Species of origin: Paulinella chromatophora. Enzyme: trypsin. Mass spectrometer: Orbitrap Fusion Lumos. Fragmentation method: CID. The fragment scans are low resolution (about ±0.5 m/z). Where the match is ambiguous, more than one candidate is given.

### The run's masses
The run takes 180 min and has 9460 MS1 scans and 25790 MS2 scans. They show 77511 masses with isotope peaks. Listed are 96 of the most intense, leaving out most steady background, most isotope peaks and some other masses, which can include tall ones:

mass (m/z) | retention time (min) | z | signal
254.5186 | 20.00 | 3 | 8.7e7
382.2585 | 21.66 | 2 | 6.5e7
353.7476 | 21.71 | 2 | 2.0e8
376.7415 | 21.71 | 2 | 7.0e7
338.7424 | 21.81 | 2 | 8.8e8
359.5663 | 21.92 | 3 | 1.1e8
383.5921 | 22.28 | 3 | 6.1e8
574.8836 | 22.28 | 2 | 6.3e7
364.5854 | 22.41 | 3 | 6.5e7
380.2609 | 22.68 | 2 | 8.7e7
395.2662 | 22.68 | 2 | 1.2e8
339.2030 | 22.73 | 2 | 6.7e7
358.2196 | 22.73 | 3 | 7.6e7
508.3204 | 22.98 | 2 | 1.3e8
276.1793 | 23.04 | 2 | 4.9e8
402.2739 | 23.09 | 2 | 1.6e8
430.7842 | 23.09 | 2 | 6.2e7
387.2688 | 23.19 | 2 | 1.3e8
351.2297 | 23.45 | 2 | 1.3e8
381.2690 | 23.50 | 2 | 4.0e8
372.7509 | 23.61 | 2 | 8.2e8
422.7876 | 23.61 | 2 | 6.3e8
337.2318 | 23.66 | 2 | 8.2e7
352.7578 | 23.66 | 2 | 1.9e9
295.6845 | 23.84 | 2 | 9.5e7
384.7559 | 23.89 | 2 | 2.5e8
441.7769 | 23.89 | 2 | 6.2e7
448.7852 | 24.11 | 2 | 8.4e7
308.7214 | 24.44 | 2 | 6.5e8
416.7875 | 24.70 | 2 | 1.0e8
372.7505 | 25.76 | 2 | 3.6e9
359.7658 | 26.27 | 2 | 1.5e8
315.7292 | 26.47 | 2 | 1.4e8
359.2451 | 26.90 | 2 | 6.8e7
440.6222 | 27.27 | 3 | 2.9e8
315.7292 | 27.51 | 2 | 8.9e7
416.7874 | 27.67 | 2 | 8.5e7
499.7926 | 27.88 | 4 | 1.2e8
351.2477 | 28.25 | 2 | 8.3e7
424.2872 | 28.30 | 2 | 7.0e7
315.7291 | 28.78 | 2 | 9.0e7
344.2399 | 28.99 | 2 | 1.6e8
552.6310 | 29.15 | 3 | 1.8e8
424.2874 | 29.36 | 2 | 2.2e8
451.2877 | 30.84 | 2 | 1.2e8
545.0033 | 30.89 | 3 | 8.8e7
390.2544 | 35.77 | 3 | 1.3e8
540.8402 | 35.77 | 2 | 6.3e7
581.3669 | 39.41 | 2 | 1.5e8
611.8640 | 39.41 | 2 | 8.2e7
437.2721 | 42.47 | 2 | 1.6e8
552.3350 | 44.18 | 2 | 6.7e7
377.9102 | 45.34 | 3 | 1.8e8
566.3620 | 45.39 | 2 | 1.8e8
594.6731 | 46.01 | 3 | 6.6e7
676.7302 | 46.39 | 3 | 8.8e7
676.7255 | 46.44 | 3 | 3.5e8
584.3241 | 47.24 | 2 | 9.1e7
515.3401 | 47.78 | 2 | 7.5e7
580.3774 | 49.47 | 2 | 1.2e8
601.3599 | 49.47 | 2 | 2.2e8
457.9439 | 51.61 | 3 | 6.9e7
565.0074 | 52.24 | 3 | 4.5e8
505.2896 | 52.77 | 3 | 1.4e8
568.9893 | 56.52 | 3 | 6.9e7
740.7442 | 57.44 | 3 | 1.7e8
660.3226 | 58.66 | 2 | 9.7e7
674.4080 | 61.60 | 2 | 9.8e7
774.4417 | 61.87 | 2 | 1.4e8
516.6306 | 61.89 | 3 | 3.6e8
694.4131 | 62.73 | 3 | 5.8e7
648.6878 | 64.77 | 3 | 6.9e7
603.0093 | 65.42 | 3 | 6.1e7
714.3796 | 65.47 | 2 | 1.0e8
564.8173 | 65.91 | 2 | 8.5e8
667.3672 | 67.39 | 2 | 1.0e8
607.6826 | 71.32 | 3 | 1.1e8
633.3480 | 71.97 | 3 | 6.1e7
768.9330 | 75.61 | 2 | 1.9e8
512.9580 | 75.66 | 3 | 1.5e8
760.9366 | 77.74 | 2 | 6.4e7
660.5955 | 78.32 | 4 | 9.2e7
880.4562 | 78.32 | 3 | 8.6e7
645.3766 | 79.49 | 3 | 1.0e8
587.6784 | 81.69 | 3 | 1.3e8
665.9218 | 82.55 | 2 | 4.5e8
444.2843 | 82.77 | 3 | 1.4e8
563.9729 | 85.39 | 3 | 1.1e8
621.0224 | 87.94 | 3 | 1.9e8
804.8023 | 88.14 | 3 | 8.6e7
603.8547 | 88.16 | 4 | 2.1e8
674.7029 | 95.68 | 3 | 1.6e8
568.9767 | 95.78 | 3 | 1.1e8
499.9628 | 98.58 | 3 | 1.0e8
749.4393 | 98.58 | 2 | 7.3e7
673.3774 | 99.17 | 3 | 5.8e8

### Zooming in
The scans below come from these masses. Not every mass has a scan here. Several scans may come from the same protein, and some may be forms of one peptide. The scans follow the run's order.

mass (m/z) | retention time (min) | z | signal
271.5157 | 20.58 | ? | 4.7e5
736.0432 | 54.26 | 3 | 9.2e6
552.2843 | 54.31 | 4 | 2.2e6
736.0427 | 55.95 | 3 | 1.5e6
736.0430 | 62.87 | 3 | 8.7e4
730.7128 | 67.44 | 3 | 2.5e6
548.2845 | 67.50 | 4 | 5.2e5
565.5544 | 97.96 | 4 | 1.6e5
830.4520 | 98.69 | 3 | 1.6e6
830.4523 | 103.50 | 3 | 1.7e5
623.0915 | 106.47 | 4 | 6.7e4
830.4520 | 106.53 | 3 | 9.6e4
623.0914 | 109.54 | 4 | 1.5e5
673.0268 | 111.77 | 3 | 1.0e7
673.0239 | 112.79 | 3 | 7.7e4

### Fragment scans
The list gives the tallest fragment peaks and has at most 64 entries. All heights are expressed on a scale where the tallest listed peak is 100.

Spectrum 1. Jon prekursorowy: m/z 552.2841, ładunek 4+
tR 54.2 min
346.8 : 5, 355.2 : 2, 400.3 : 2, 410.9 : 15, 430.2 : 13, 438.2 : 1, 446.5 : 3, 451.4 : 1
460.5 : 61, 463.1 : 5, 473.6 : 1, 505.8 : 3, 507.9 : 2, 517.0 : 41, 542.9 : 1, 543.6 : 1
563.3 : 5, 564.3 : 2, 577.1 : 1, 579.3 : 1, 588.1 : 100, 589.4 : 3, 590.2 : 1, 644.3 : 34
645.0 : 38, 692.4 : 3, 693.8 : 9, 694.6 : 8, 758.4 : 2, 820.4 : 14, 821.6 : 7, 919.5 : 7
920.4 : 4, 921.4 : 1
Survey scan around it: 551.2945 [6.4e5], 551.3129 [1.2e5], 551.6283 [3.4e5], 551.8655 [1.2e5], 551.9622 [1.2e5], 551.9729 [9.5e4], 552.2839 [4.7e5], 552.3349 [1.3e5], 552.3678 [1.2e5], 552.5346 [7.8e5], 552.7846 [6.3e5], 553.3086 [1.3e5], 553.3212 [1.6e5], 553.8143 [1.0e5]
Labelled peaks:
588.1,y10++
644.3,y11++ +L
430.2,y11+++
693.8,y12++ +V
463.1,y12+++
400.3,b2+ +(tmt)-AV
563.3,b3+ +Y
692.4,b4+ +E
820.4,b5+ +Q
410.9,b5++
919.5,b6+ +V
460.5,b6++
517.0,b7++ +L
564.3,b3+ iso1
821.6,b5+ iso1
920.4,b6+ iso1
Best match: (tmt)-AVYEQVLGNQHIM(ox)SSER (prob. 90%)

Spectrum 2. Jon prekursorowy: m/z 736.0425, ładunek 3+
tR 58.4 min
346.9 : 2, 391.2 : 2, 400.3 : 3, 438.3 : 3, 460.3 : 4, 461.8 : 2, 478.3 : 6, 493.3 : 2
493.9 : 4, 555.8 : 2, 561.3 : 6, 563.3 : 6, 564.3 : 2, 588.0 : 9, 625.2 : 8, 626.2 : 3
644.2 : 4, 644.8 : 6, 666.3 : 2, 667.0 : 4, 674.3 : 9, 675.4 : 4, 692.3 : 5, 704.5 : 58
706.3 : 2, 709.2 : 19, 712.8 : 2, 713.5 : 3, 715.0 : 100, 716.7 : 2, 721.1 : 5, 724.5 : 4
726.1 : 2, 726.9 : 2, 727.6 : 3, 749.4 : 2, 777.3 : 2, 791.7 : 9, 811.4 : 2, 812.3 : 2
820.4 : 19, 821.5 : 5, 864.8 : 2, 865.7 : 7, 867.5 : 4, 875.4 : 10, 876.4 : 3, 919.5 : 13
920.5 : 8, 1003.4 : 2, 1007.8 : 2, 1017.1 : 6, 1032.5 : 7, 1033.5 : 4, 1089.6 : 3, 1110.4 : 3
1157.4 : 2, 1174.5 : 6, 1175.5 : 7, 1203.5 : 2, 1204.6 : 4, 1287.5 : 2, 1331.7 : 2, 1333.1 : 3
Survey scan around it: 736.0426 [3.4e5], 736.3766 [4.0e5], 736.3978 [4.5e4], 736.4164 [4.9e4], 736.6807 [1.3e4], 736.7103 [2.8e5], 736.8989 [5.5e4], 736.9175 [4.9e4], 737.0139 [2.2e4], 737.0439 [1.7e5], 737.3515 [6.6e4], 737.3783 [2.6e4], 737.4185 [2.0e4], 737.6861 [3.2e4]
Same neutral mass as scan 1, in a different charge state, but 4 min later. Shared peaks include scan 1's b2+, b3+, b4+, b5+, b6+ and y10++.
Labelled peaks:
391.2,y3+ +SER
478.3,y4+ +S
625.2,y5+ +M(ox)
875.4,y7+ +HI
1003.4,y8+ +Q
1174.5,y10+ +GN
588.0,y10++
1287.5,y11+ +L
400.3,b2+ +(tmt)-AV
563.3,b3+ +Y
692.3,b4+ +E
820.4,b5+ +Q
919.5,b6+ +V
1032.5,b7+ +L
1089.6,b8+ +G
1331.7,b10+ +NQ
791.7,b12++ +HI
674.3,b4-H2O+
564.3,b3+ iso1
626.2,y5+ iso1
675.4,b4-H2O+ iso1
821.5,b5+ iso1
876.4,y7+ iso1
920.5,b6+ iso1
1033.5,b7+ iso1
Best match: (tmt)-AVYEQVLGNQHIM(ox)SSER (prob. 99%)

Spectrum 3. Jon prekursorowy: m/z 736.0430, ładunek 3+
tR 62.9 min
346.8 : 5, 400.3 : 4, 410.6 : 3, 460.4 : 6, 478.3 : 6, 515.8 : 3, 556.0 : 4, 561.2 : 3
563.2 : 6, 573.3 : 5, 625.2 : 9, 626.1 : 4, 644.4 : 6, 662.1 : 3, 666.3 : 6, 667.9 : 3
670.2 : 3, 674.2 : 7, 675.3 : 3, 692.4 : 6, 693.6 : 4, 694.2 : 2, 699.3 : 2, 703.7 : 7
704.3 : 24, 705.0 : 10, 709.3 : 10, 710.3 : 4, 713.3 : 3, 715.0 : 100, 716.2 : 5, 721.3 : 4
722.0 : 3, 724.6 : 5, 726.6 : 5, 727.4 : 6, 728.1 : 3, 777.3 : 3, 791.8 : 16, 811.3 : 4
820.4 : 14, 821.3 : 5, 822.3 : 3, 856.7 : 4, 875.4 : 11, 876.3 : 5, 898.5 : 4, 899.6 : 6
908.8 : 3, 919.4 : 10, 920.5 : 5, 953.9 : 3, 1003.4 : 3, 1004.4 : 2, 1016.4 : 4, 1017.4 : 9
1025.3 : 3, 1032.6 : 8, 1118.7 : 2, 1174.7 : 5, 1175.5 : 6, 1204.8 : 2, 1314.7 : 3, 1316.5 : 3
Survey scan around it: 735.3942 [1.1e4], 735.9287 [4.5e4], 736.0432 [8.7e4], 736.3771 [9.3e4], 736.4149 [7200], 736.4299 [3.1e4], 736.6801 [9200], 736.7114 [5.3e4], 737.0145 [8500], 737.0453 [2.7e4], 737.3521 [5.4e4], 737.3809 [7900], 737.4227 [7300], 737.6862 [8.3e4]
The same neutral mass as scan 1, in a different charge state, but 9 min later. Shared peaks include that scan's b2+, b4+, b5+, b6+ and y11++.
Labelled peaks:
478.3,y4+
625.2,y5+ +M(ox)
875.4,y7+ +HI
1003.4,y8+ +Q
644.4,y11++ +LGN
400.3,b2+ +(tmt)-AV
692.4,b4+ +YE
820.4,b5+ +Q
919.4,b6+ +V
1032.6,b7+ +L
666.3,b10++ +GNQ
791.8,b12++ +HI
721.3,y6-NH3+
626.1,y5+ iso1
821.3,b5+ iso1
876.3,y7+ iso1
920.5,b6+ iso1
Best match: (tmt)-AVYEQVLGNQHIM(ox)SSER (prob. 99%)

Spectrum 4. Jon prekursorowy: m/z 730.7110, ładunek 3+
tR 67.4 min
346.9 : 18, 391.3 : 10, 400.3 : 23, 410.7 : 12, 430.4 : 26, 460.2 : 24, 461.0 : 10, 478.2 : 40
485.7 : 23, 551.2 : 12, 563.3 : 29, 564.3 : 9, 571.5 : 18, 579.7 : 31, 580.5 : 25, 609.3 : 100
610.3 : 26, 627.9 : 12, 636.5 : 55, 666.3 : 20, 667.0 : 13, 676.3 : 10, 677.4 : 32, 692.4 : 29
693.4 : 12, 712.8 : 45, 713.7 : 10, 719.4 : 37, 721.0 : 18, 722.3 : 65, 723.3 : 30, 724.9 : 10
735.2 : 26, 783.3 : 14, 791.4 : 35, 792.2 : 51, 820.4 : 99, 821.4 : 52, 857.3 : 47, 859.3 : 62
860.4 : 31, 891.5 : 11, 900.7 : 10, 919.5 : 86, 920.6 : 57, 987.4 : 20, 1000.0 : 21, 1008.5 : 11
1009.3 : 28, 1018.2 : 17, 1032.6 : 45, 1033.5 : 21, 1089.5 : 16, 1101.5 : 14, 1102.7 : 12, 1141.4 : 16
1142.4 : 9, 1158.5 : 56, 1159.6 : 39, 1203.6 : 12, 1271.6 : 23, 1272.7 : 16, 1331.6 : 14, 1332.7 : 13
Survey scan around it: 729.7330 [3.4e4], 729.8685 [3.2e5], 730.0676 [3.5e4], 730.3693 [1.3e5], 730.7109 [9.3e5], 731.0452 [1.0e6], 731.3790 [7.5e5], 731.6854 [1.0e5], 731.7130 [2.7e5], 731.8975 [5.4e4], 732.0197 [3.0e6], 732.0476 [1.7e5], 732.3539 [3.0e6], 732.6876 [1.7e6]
Compared with scan 2, the neutral mass is about 15.99 Da lighter. Recurring here: that scan's b5+, b6+, b7+, b8+, b10+, b12++, y3+ and y4+. Shifted by that mass, divided by the ion's charge: scan 2's y5+ to 609.3, y7+ to 859.3, y8+ to 987.4, y10+ to 1158.5, y10++ to 579.7.
Labelled peaks:
391.3,y3+ +SER
478.2,y4+ +S
609.3,y5+ +M
722.3,y6+ +I
859.3,y7+ +H
430.4,y7++
987.4,y8+ +Q
1101.5,y9+ +N
551.2,y9++
1158.5,y10+ +G
579.7,y10++
1271.6,y11+ +L
636.5,y11++
400.3,b2+ +(tmt)-AV
563.3,b3+ +Y
692.4,b4+ +E
820.4,b5+ +Q
919.5,b6+ +V
1032.6,b7+ +L
1089.5,b8+ +G
1203.6,b9+ +N
1331.6,b10+ +Q
666.3,b10++
791.4,b12++ +HI
857.3,b13++ +M
900.7,b14++ +S
1008.5,b16++ +SE
1141.4,y10-NH3+
460.2,y4-H2O+ or b6++
891.5,a6+ or b14-H2O++
724.9,prec-H2O+++
564.3,b3+ iso1
610.3,y5+ iso1
693.4,b4+ iso1
723.3,y6+ iso1
821.4,b5+ iso1
860.4,y7+ iso1
920.6,b6+ iso1
1033.5,b7+ iso1
1102.7,y9+ iso1
1142.4,y10-NH3+ iso1
1159.6,y10+ iso1
1272.7,y11+ iso1
1332.7,b10+ iso1
Best match: (tmt)-AVYEQVLGNQHIMSSER (prob. 99%)

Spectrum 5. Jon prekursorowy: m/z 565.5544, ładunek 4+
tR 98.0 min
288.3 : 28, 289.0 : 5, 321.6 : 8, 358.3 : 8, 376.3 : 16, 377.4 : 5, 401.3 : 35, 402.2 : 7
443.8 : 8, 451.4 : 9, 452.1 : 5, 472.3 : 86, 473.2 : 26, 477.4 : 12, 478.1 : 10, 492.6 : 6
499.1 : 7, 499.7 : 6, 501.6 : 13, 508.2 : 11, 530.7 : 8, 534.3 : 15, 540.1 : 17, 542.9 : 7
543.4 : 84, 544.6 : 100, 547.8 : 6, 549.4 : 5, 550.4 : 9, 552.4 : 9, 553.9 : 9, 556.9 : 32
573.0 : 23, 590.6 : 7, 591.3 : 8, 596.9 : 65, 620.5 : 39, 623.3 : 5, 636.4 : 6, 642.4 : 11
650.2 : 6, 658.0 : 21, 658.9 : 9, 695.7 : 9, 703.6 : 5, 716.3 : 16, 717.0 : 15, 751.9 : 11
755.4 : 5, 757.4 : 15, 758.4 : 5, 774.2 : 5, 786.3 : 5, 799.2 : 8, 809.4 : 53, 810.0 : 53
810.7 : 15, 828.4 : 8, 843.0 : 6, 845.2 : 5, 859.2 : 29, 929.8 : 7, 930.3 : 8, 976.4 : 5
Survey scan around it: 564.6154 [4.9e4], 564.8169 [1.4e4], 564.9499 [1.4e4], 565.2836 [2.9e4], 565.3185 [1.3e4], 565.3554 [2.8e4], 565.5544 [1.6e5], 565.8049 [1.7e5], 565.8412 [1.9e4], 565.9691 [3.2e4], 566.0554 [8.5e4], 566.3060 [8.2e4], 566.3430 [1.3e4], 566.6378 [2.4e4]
Labelled peaks:
288.3,y2+ +IR
401.3,y3+ +L
543.4,y5+ +AA
642.4,y6+ +V
757.4,y7+ +D
623.3,y12++
358.3,b4++
451.4,b5++ +W
508.2,b6++ +L
716.3,b10++
751.9,b11++ +A
809.4,b12++ +D
859.2,b13++ +V
472.3,y4+ or b2+
402.2,y3+ iso1
758.4,y7+ iso1
Best match: NK(tmt)ENWLNSSEADVAALIR (prob. 99%)

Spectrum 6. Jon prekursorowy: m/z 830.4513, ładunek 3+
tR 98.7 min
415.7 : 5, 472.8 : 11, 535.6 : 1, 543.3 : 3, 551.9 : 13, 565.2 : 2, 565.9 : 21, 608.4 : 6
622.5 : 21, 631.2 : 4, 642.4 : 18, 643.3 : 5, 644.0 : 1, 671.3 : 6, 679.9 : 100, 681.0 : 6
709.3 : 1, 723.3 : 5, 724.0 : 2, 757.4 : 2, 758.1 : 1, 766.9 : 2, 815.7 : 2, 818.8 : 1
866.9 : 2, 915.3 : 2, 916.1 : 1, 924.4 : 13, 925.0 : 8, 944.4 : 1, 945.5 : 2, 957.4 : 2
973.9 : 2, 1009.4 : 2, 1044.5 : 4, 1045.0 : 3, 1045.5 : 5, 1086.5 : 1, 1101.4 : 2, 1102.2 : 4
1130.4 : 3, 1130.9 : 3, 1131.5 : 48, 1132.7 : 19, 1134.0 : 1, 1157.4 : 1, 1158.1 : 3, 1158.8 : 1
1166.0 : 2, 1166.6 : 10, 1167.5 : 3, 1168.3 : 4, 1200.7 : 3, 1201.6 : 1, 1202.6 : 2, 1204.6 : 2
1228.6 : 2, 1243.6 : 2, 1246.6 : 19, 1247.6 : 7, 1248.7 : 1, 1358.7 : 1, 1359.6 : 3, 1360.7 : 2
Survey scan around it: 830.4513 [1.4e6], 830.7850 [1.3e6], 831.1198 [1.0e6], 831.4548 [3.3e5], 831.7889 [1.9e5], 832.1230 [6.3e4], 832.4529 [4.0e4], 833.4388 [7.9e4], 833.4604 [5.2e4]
Against scan 5, this peptide measures about 230.14 Da heavier. Shared peaks include scan 5's y5+, y6+ and y7+. Shifted by that mass, divided by the ion's charge: scan 5's b11++ to 866.9, b12++ to 924.4, b13++ to 973.9.
Labelled peaks:
543.3,y5+
642.4,y6+ +V
757.4,y7+ +D
957.4,y9+ +EA
1044.5,y10+ +S
1131.5,y11+ +S
1246.6,y12+ +N(deam)
1359.6,y13+ +L
415.7,b3++ +(tmt)-NK(tmt)E
472.8,b4++ +N
565.9,b5++ +W
1243.6,b6+ +L
622.5,b6++
679.9,b7++ +N(deam)
723.3,b8++ +S
766.9,b9++ +S
866.9,b11++ +EA
924.4,b12++ +D
973.9,b13++ +V
1045.0,b15++ +AA
1158.1,b17++ +LI
643.3,y6+ iso1
1132.7,y11+ iso1
1247.6,y12+ iso1
1360.7,y13+ iso1
Best match: (tmt)-NK(tmt)ENWLN(deam)SSEADVAALIR (prob. 90%)

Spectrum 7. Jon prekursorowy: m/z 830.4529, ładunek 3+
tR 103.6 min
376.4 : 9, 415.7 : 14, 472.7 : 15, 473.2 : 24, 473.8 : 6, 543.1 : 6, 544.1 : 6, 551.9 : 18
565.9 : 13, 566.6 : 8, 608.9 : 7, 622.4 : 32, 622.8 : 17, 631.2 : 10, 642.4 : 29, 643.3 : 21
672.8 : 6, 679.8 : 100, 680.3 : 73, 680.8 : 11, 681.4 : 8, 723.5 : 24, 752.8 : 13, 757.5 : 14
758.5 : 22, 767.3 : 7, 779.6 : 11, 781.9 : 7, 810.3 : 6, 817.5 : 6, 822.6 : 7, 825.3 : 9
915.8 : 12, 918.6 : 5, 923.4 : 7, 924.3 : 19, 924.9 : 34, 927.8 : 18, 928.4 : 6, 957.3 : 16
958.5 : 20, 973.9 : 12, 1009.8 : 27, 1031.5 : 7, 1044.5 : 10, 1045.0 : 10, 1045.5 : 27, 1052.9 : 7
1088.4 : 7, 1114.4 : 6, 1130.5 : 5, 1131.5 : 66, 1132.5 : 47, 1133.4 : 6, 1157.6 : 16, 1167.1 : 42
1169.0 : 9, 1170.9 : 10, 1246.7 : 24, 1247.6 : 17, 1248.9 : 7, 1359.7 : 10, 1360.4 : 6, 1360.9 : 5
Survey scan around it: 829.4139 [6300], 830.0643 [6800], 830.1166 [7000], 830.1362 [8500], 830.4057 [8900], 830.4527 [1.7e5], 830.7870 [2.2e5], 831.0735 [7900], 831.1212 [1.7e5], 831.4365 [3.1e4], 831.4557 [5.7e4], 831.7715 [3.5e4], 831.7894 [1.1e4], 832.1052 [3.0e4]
Same precursor as scan 6, but 5 min later. Recurring here: that scan's b12++, b13++, y6+, y7+, y10+, y11+, y12+ and y13+.
Labelled peaks:
642.4,y6+
757.5,y7+ +D
1044.5,y10+ +SEA
1131.5,y11+ +S
566.6,y11++
1246.7,y12+ +N(deam)
1359.7,y13+ +L
680.3,y13++
415.7,b3++ +(tmt)-NK(tmt)E
473.2,b4++ +N
1130.5,b5+ +W
565.9,b5++
622.4,b6++ +L
679.8,b7++ +N(deam)
723.5,b8++ +S
924.9,b12++
973.9,b13++ +V
1009.8,b14++ +A
1045.5,b15++ +A
1132.5,y11+ iso1
1247.6,y12+ iso1
Best match: (tmt)-NK(tmt)ENWLN(deam)SSEADVAALIR (prob. 98%)

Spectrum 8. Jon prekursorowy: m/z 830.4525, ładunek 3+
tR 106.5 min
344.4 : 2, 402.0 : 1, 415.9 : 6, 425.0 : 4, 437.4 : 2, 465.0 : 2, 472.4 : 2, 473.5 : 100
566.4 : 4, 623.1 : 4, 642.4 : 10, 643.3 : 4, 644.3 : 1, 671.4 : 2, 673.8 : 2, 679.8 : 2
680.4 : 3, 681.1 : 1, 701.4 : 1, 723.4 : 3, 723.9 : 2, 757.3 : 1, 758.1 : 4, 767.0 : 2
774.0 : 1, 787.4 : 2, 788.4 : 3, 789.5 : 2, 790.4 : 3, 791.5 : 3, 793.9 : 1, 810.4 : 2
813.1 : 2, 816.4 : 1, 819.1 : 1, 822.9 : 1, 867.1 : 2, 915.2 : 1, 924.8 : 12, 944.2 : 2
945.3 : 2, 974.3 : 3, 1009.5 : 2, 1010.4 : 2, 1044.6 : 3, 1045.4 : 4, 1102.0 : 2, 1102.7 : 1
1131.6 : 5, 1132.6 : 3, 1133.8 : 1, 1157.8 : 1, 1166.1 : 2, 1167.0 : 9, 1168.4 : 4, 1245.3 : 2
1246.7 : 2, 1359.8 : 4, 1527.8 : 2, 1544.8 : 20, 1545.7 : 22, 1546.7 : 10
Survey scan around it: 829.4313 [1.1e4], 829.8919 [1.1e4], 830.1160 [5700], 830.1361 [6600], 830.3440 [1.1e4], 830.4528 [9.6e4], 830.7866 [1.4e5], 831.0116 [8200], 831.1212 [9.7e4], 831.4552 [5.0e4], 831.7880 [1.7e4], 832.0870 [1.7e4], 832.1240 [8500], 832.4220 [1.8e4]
Same precursor as scan 7, but 3 min later. The peaks in common include scan 7's b14++, y6+, y10+, y11+, y11++, y12+, y13+ and y13++.
Labelled peaks:
472.4,y4+
642.4,y6+ +VA
1044.6,y10+
1131.6,y11+ +S
566.4,y11++
1246.7,y12+ +N(deam)
1359.8,y13+ +L
680.4,y13++
1545.7,y14+ +W
415.9,b3++ +(tmt)-NK(tmt)E
723.4,b8++
924.8,b12++
1009.5,b14++ +VA
643.3,y6+ iso1
1132.6,y11+ iso1
1546.7,y14+ iso1
Best match: (tmt)-NK(tmt)ENWLN(deam)SSEADVAALIR (prob. 60%) or (tmt)-NK(tmt)EN(deam)WLNSSEADVAALIR (prob. 35%)

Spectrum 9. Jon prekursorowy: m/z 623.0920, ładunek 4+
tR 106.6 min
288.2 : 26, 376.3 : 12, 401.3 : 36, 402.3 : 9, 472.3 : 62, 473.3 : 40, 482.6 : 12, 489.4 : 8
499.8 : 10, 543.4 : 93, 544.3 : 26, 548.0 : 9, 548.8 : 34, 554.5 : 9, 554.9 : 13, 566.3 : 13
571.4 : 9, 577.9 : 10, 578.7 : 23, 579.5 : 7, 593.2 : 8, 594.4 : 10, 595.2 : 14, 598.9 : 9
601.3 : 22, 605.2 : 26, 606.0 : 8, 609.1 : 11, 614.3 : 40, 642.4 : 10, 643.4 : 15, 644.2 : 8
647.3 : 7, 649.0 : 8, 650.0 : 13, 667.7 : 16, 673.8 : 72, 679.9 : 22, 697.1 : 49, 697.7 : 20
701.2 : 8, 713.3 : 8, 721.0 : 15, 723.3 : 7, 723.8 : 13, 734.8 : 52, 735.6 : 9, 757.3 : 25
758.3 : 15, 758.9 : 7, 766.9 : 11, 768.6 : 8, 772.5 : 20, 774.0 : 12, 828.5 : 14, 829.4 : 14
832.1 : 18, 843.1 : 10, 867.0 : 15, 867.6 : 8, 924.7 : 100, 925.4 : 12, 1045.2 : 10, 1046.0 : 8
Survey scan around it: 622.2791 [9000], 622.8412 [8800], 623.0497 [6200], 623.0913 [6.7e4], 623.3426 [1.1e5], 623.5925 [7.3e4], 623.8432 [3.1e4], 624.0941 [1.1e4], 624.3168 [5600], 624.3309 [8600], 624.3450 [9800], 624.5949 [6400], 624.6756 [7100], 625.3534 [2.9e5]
Same neutral mass as scan 7, at another charge, but 3 min later. A modification may sit on another residue here, which would move the fragments between the two sites. The peaks in common include scan 7's b8++, b12++, b15++, y6+ and y7+.
Labelled peaks:
288.2,y2+ +IR
401.3,y3+ +L
472.3,y4+ +A
543.4,y5+ +A
642.4,y6+ +V
757.3,y7+ +D
828.5,y8+ +A
723.3,b8++
766.9,b9++ +S
867.0,b11++ +EA
924.7,b12++ +D
1045.2,b15++ +VAA
566.3,y11++ or b5++
679.9,y13++ or b7++
402.3,y3+ iso1
544.3,y5+ iso1
758.3,y7+ iso1
Best match: (tmt)-N(deam)K(tmt)ENWLNSSEADVAALIR (prob. 55%) or (tmt)-NK(tmt)EN(deam)WLNSSEADVAALIR (prob. 40%)

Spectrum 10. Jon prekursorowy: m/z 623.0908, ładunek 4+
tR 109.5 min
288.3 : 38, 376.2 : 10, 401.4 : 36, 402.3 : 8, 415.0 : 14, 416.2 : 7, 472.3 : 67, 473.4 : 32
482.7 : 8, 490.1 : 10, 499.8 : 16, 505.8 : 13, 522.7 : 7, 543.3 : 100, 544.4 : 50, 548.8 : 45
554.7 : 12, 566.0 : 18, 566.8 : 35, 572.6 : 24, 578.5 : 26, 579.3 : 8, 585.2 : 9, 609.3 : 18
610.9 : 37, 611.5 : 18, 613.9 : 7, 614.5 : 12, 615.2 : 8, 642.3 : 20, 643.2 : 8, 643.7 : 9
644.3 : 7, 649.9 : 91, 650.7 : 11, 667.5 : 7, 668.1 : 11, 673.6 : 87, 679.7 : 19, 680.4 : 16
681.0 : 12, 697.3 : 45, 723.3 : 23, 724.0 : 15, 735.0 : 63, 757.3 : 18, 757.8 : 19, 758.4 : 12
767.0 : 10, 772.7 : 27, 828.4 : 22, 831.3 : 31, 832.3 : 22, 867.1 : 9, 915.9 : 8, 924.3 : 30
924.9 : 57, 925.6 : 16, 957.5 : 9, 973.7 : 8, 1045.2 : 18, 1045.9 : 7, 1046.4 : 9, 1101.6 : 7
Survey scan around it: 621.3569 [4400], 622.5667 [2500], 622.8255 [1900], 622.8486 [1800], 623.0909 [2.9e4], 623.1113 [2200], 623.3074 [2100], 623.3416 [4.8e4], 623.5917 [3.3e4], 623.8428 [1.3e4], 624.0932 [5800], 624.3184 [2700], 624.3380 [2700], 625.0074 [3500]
Labelled peaks:
288.3,y2+ +IR
401.4,y3+ +L
472.3,y4+ +A
543.3,y5+ +A
642.3,y6+ +V
757.3,y7+ +D
828.4,y8+ +A
415.0,y8++
957.5,y9+ +E
522.7,y10++ +S
416.2,b3++ +(tmt)-N(deam)K(tmt)E
723.3,b8++
767.0,b9++ +S
867.1,b11++ +EA
924.9,b12++ +D
1045.2,b15++ +VAA
1101.6,b16++ +L
566.8,y11++ or b5++
679.7,y13++ or b7++
831.3,b10++ or b3+
402.3,y3+ iso1
643.2,y6+ iso1
Best match: (tmt)-N(deam)K(tmt)ENWLNSSEADVAALIR (prob. 35%) or (tmt)-NK(tmt)EN(deam)WLNSSEADVAALIR (prob. 30%) or (tmt)-NK(tmt)ENWLN(deam)SSEADVAALIR (prob. 25%)

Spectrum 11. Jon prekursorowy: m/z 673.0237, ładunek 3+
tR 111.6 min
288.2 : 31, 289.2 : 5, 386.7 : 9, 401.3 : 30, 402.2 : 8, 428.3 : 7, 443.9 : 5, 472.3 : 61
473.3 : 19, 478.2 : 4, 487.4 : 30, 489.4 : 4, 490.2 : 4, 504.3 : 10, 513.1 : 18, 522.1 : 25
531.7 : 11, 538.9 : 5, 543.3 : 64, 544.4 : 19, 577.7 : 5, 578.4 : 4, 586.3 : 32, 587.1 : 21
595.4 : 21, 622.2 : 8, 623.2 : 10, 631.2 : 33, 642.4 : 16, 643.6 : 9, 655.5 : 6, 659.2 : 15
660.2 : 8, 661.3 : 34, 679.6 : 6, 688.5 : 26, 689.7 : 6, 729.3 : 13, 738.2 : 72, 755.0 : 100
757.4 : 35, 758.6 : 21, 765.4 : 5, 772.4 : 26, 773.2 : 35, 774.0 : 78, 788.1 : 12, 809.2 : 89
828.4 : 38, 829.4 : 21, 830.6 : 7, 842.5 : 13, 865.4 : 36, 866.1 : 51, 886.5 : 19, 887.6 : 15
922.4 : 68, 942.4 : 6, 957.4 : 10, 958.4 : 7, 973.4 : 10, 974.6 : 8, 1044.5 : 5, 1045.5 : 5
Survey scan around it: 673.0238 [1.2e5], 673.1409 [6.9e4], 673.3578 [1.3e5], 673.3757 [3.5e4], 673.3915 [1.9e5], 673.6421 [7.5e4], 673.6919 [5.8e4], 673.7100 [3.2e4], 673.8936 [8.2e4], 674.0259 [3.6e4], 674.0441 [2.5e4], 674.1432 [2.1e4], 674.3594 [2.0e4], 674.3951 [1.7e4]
Compared with scan 5, this peptide measures about 242.14 Da lighter. Shared peaks include that scan's y2+, y3+, y5+, y6+, y7+ and y12++. Moved by the same mass, divided by the ion's charge: scan 5's b10++ to 595.4 (b8++ here), b11++ to 631.2 (b9++ here), b12++ to 688.5 (b10++ here), b13++ to 738.2 (b11++ here).
Labelled peaks:
288.2,y2+ +IR
401.3,y3+ +L
472.3,y4+ +A
543.3,y5+ +A
642.4,y6+ +V
757.4,y7+ +D
828.4,y8+ +A
957.4,y9+ +E
1044.5,y10+ +S
623.2,y12++ +NS
659.2,b3+ +(tmt)-ENW
772.4,b4+ +L
886.5,b5+ +N
973.4,b6+ +S
487.4,b6++
595.4,b8++ +SE
631.2,b9++ +A
688.5,b10++ +D
738.2,b11++ +V
809.2,b13++ +AA
865.4,b14++ +L
922.4,b15++ +I
586.3,b8-H2O++
773.2,y14++ or b12++
402.2,y3+ iso1
473.3,y4+ iso1
544.4,y5+ iso1
660.2,b3+ iso1
829.4,y8+ iso1
958.4,y9+ iso1
Best match: (tmt)-ENWLNSSEADVAALIR (prob. 99%)

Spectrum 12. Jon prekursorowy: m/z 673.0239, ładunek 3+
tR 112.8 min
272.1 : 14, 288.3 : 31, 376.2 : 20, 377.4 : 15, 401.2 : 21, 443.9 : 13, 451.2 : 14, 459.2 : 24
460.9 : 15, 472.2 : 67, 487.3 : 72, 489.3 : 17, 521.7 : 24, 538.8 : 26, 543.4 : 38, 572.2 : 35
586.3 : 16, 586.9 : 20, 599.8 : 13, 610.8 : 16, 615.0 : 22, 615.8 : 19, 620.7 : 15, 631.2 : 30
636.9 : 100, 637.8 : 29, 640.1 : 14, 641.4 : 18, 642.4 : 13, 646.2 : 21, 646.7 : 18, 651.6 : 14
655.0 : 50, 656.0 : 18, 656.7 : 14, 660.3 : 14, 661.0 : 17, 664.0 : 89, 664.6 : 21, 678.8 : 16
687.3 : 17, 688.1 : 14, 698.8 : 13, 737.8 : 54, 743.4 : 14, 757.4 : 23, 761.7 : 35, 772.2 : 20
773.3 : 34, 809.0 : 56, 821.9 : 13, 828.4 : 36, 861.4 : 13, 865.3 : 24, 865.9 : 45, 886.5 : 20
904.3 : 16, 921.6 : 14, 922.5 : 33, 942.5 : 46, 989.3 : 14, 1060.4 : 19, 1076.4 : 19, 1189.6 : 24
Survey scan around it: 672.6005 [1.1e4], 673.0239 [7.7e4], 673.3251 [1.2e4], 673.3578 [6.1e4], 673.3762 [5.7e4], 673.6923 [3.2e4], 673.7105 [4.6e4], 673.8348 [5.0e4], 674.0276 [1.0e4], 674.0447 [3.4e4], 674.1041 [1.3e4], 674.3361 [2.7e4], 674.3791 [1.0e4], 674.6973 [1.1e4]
The same precursor as scan 11. The peaks in common include scan 11's b11++, b13++, y2+, y3+, y4+, y5+, y7+ and y8+.
Labelled peaks:
288.3,y2+ +IR
401.2,y3+ +L
472.2,y4+ +A
543.4,y5+ +A
757.4,y7+ +DV
828.4,y8+ +A
886.5,b5+
1060.4,b7+ +SS
1189.6,b8+ +E
737.8,b11++ +ADV
809.0,b13++ +AA
865.9,b14++ +L
641.4,b3-H2O+
586.3,b8-H2O++
631.2,a3+ or b9++
773.3,y14++ or b12++
Best match: (tmt)-ENWLNSSEADVAALIR (prob. 99%)

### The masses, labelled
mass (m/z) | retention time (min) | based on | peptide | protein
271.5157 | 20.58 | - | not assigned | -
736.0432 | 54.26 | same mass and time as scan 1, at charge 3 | (tmt)-AVYEQVLGNQHIM(ox)SSER | cpcC
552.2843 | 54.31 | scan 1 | (tmt)-AVYEQVLGNQHIM(ox)SSER | cpcC
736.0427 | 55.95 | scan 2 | (tmt)-AVYEQVLGNQHIM(ox)SSER | cpcC
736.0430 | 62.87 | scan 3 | (tmt)-AVYEQVLGNQHIM(ox)SSER | cpcC
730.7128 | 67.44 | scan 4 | (tmt)-AVYEQVLGNQHIMSSER | cpcC
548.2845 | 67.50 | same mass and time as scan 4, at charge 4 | (tmt)-AVYEQVLGNQHIMSSER | cpcC
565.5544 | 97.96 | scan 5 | NK(tmt)ENWLNSSEADVAALIR | cpcC
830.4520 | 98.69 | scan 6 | (tmt)-NK(tmt)ENWLN(deam)SSEADVAALIR | cpcC
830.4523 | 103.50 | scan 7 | (tmt)-NK(tmt)ENWLN(deam)SSEADVAALIR | cpcC
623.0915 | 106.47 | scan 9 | (tmt)-N(deam)K(tmt)ENWLNSSEADVAALIR (site uncertain) | cpcC
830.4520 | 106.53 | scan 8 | (tmt)-NK(tmt)ENWLN(deam)SSEADVAALIR (site uncertain) | cpcC
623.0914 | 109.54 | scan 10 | (tmt)-N(deam)K(tmt)ENWLNSSEADVAALIR (site uncertain) | cpcC
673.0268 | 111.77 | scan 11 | (tmt)-ENWLNSSEADVAALIR | cpcC
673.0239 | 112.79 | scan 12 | (tmt)-ENWLNSSEADVAALIR | cpcC

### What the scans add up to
- Scans 1, 2, 3, 4, 5, 6, 7, 8, 9, 10, 11 and 12: 3 peptides of Phycobilisome linker polypeptide (cpcC, B1X535, Paulinella chromatophora). These scans cover residues 19-53 of its 281 residues.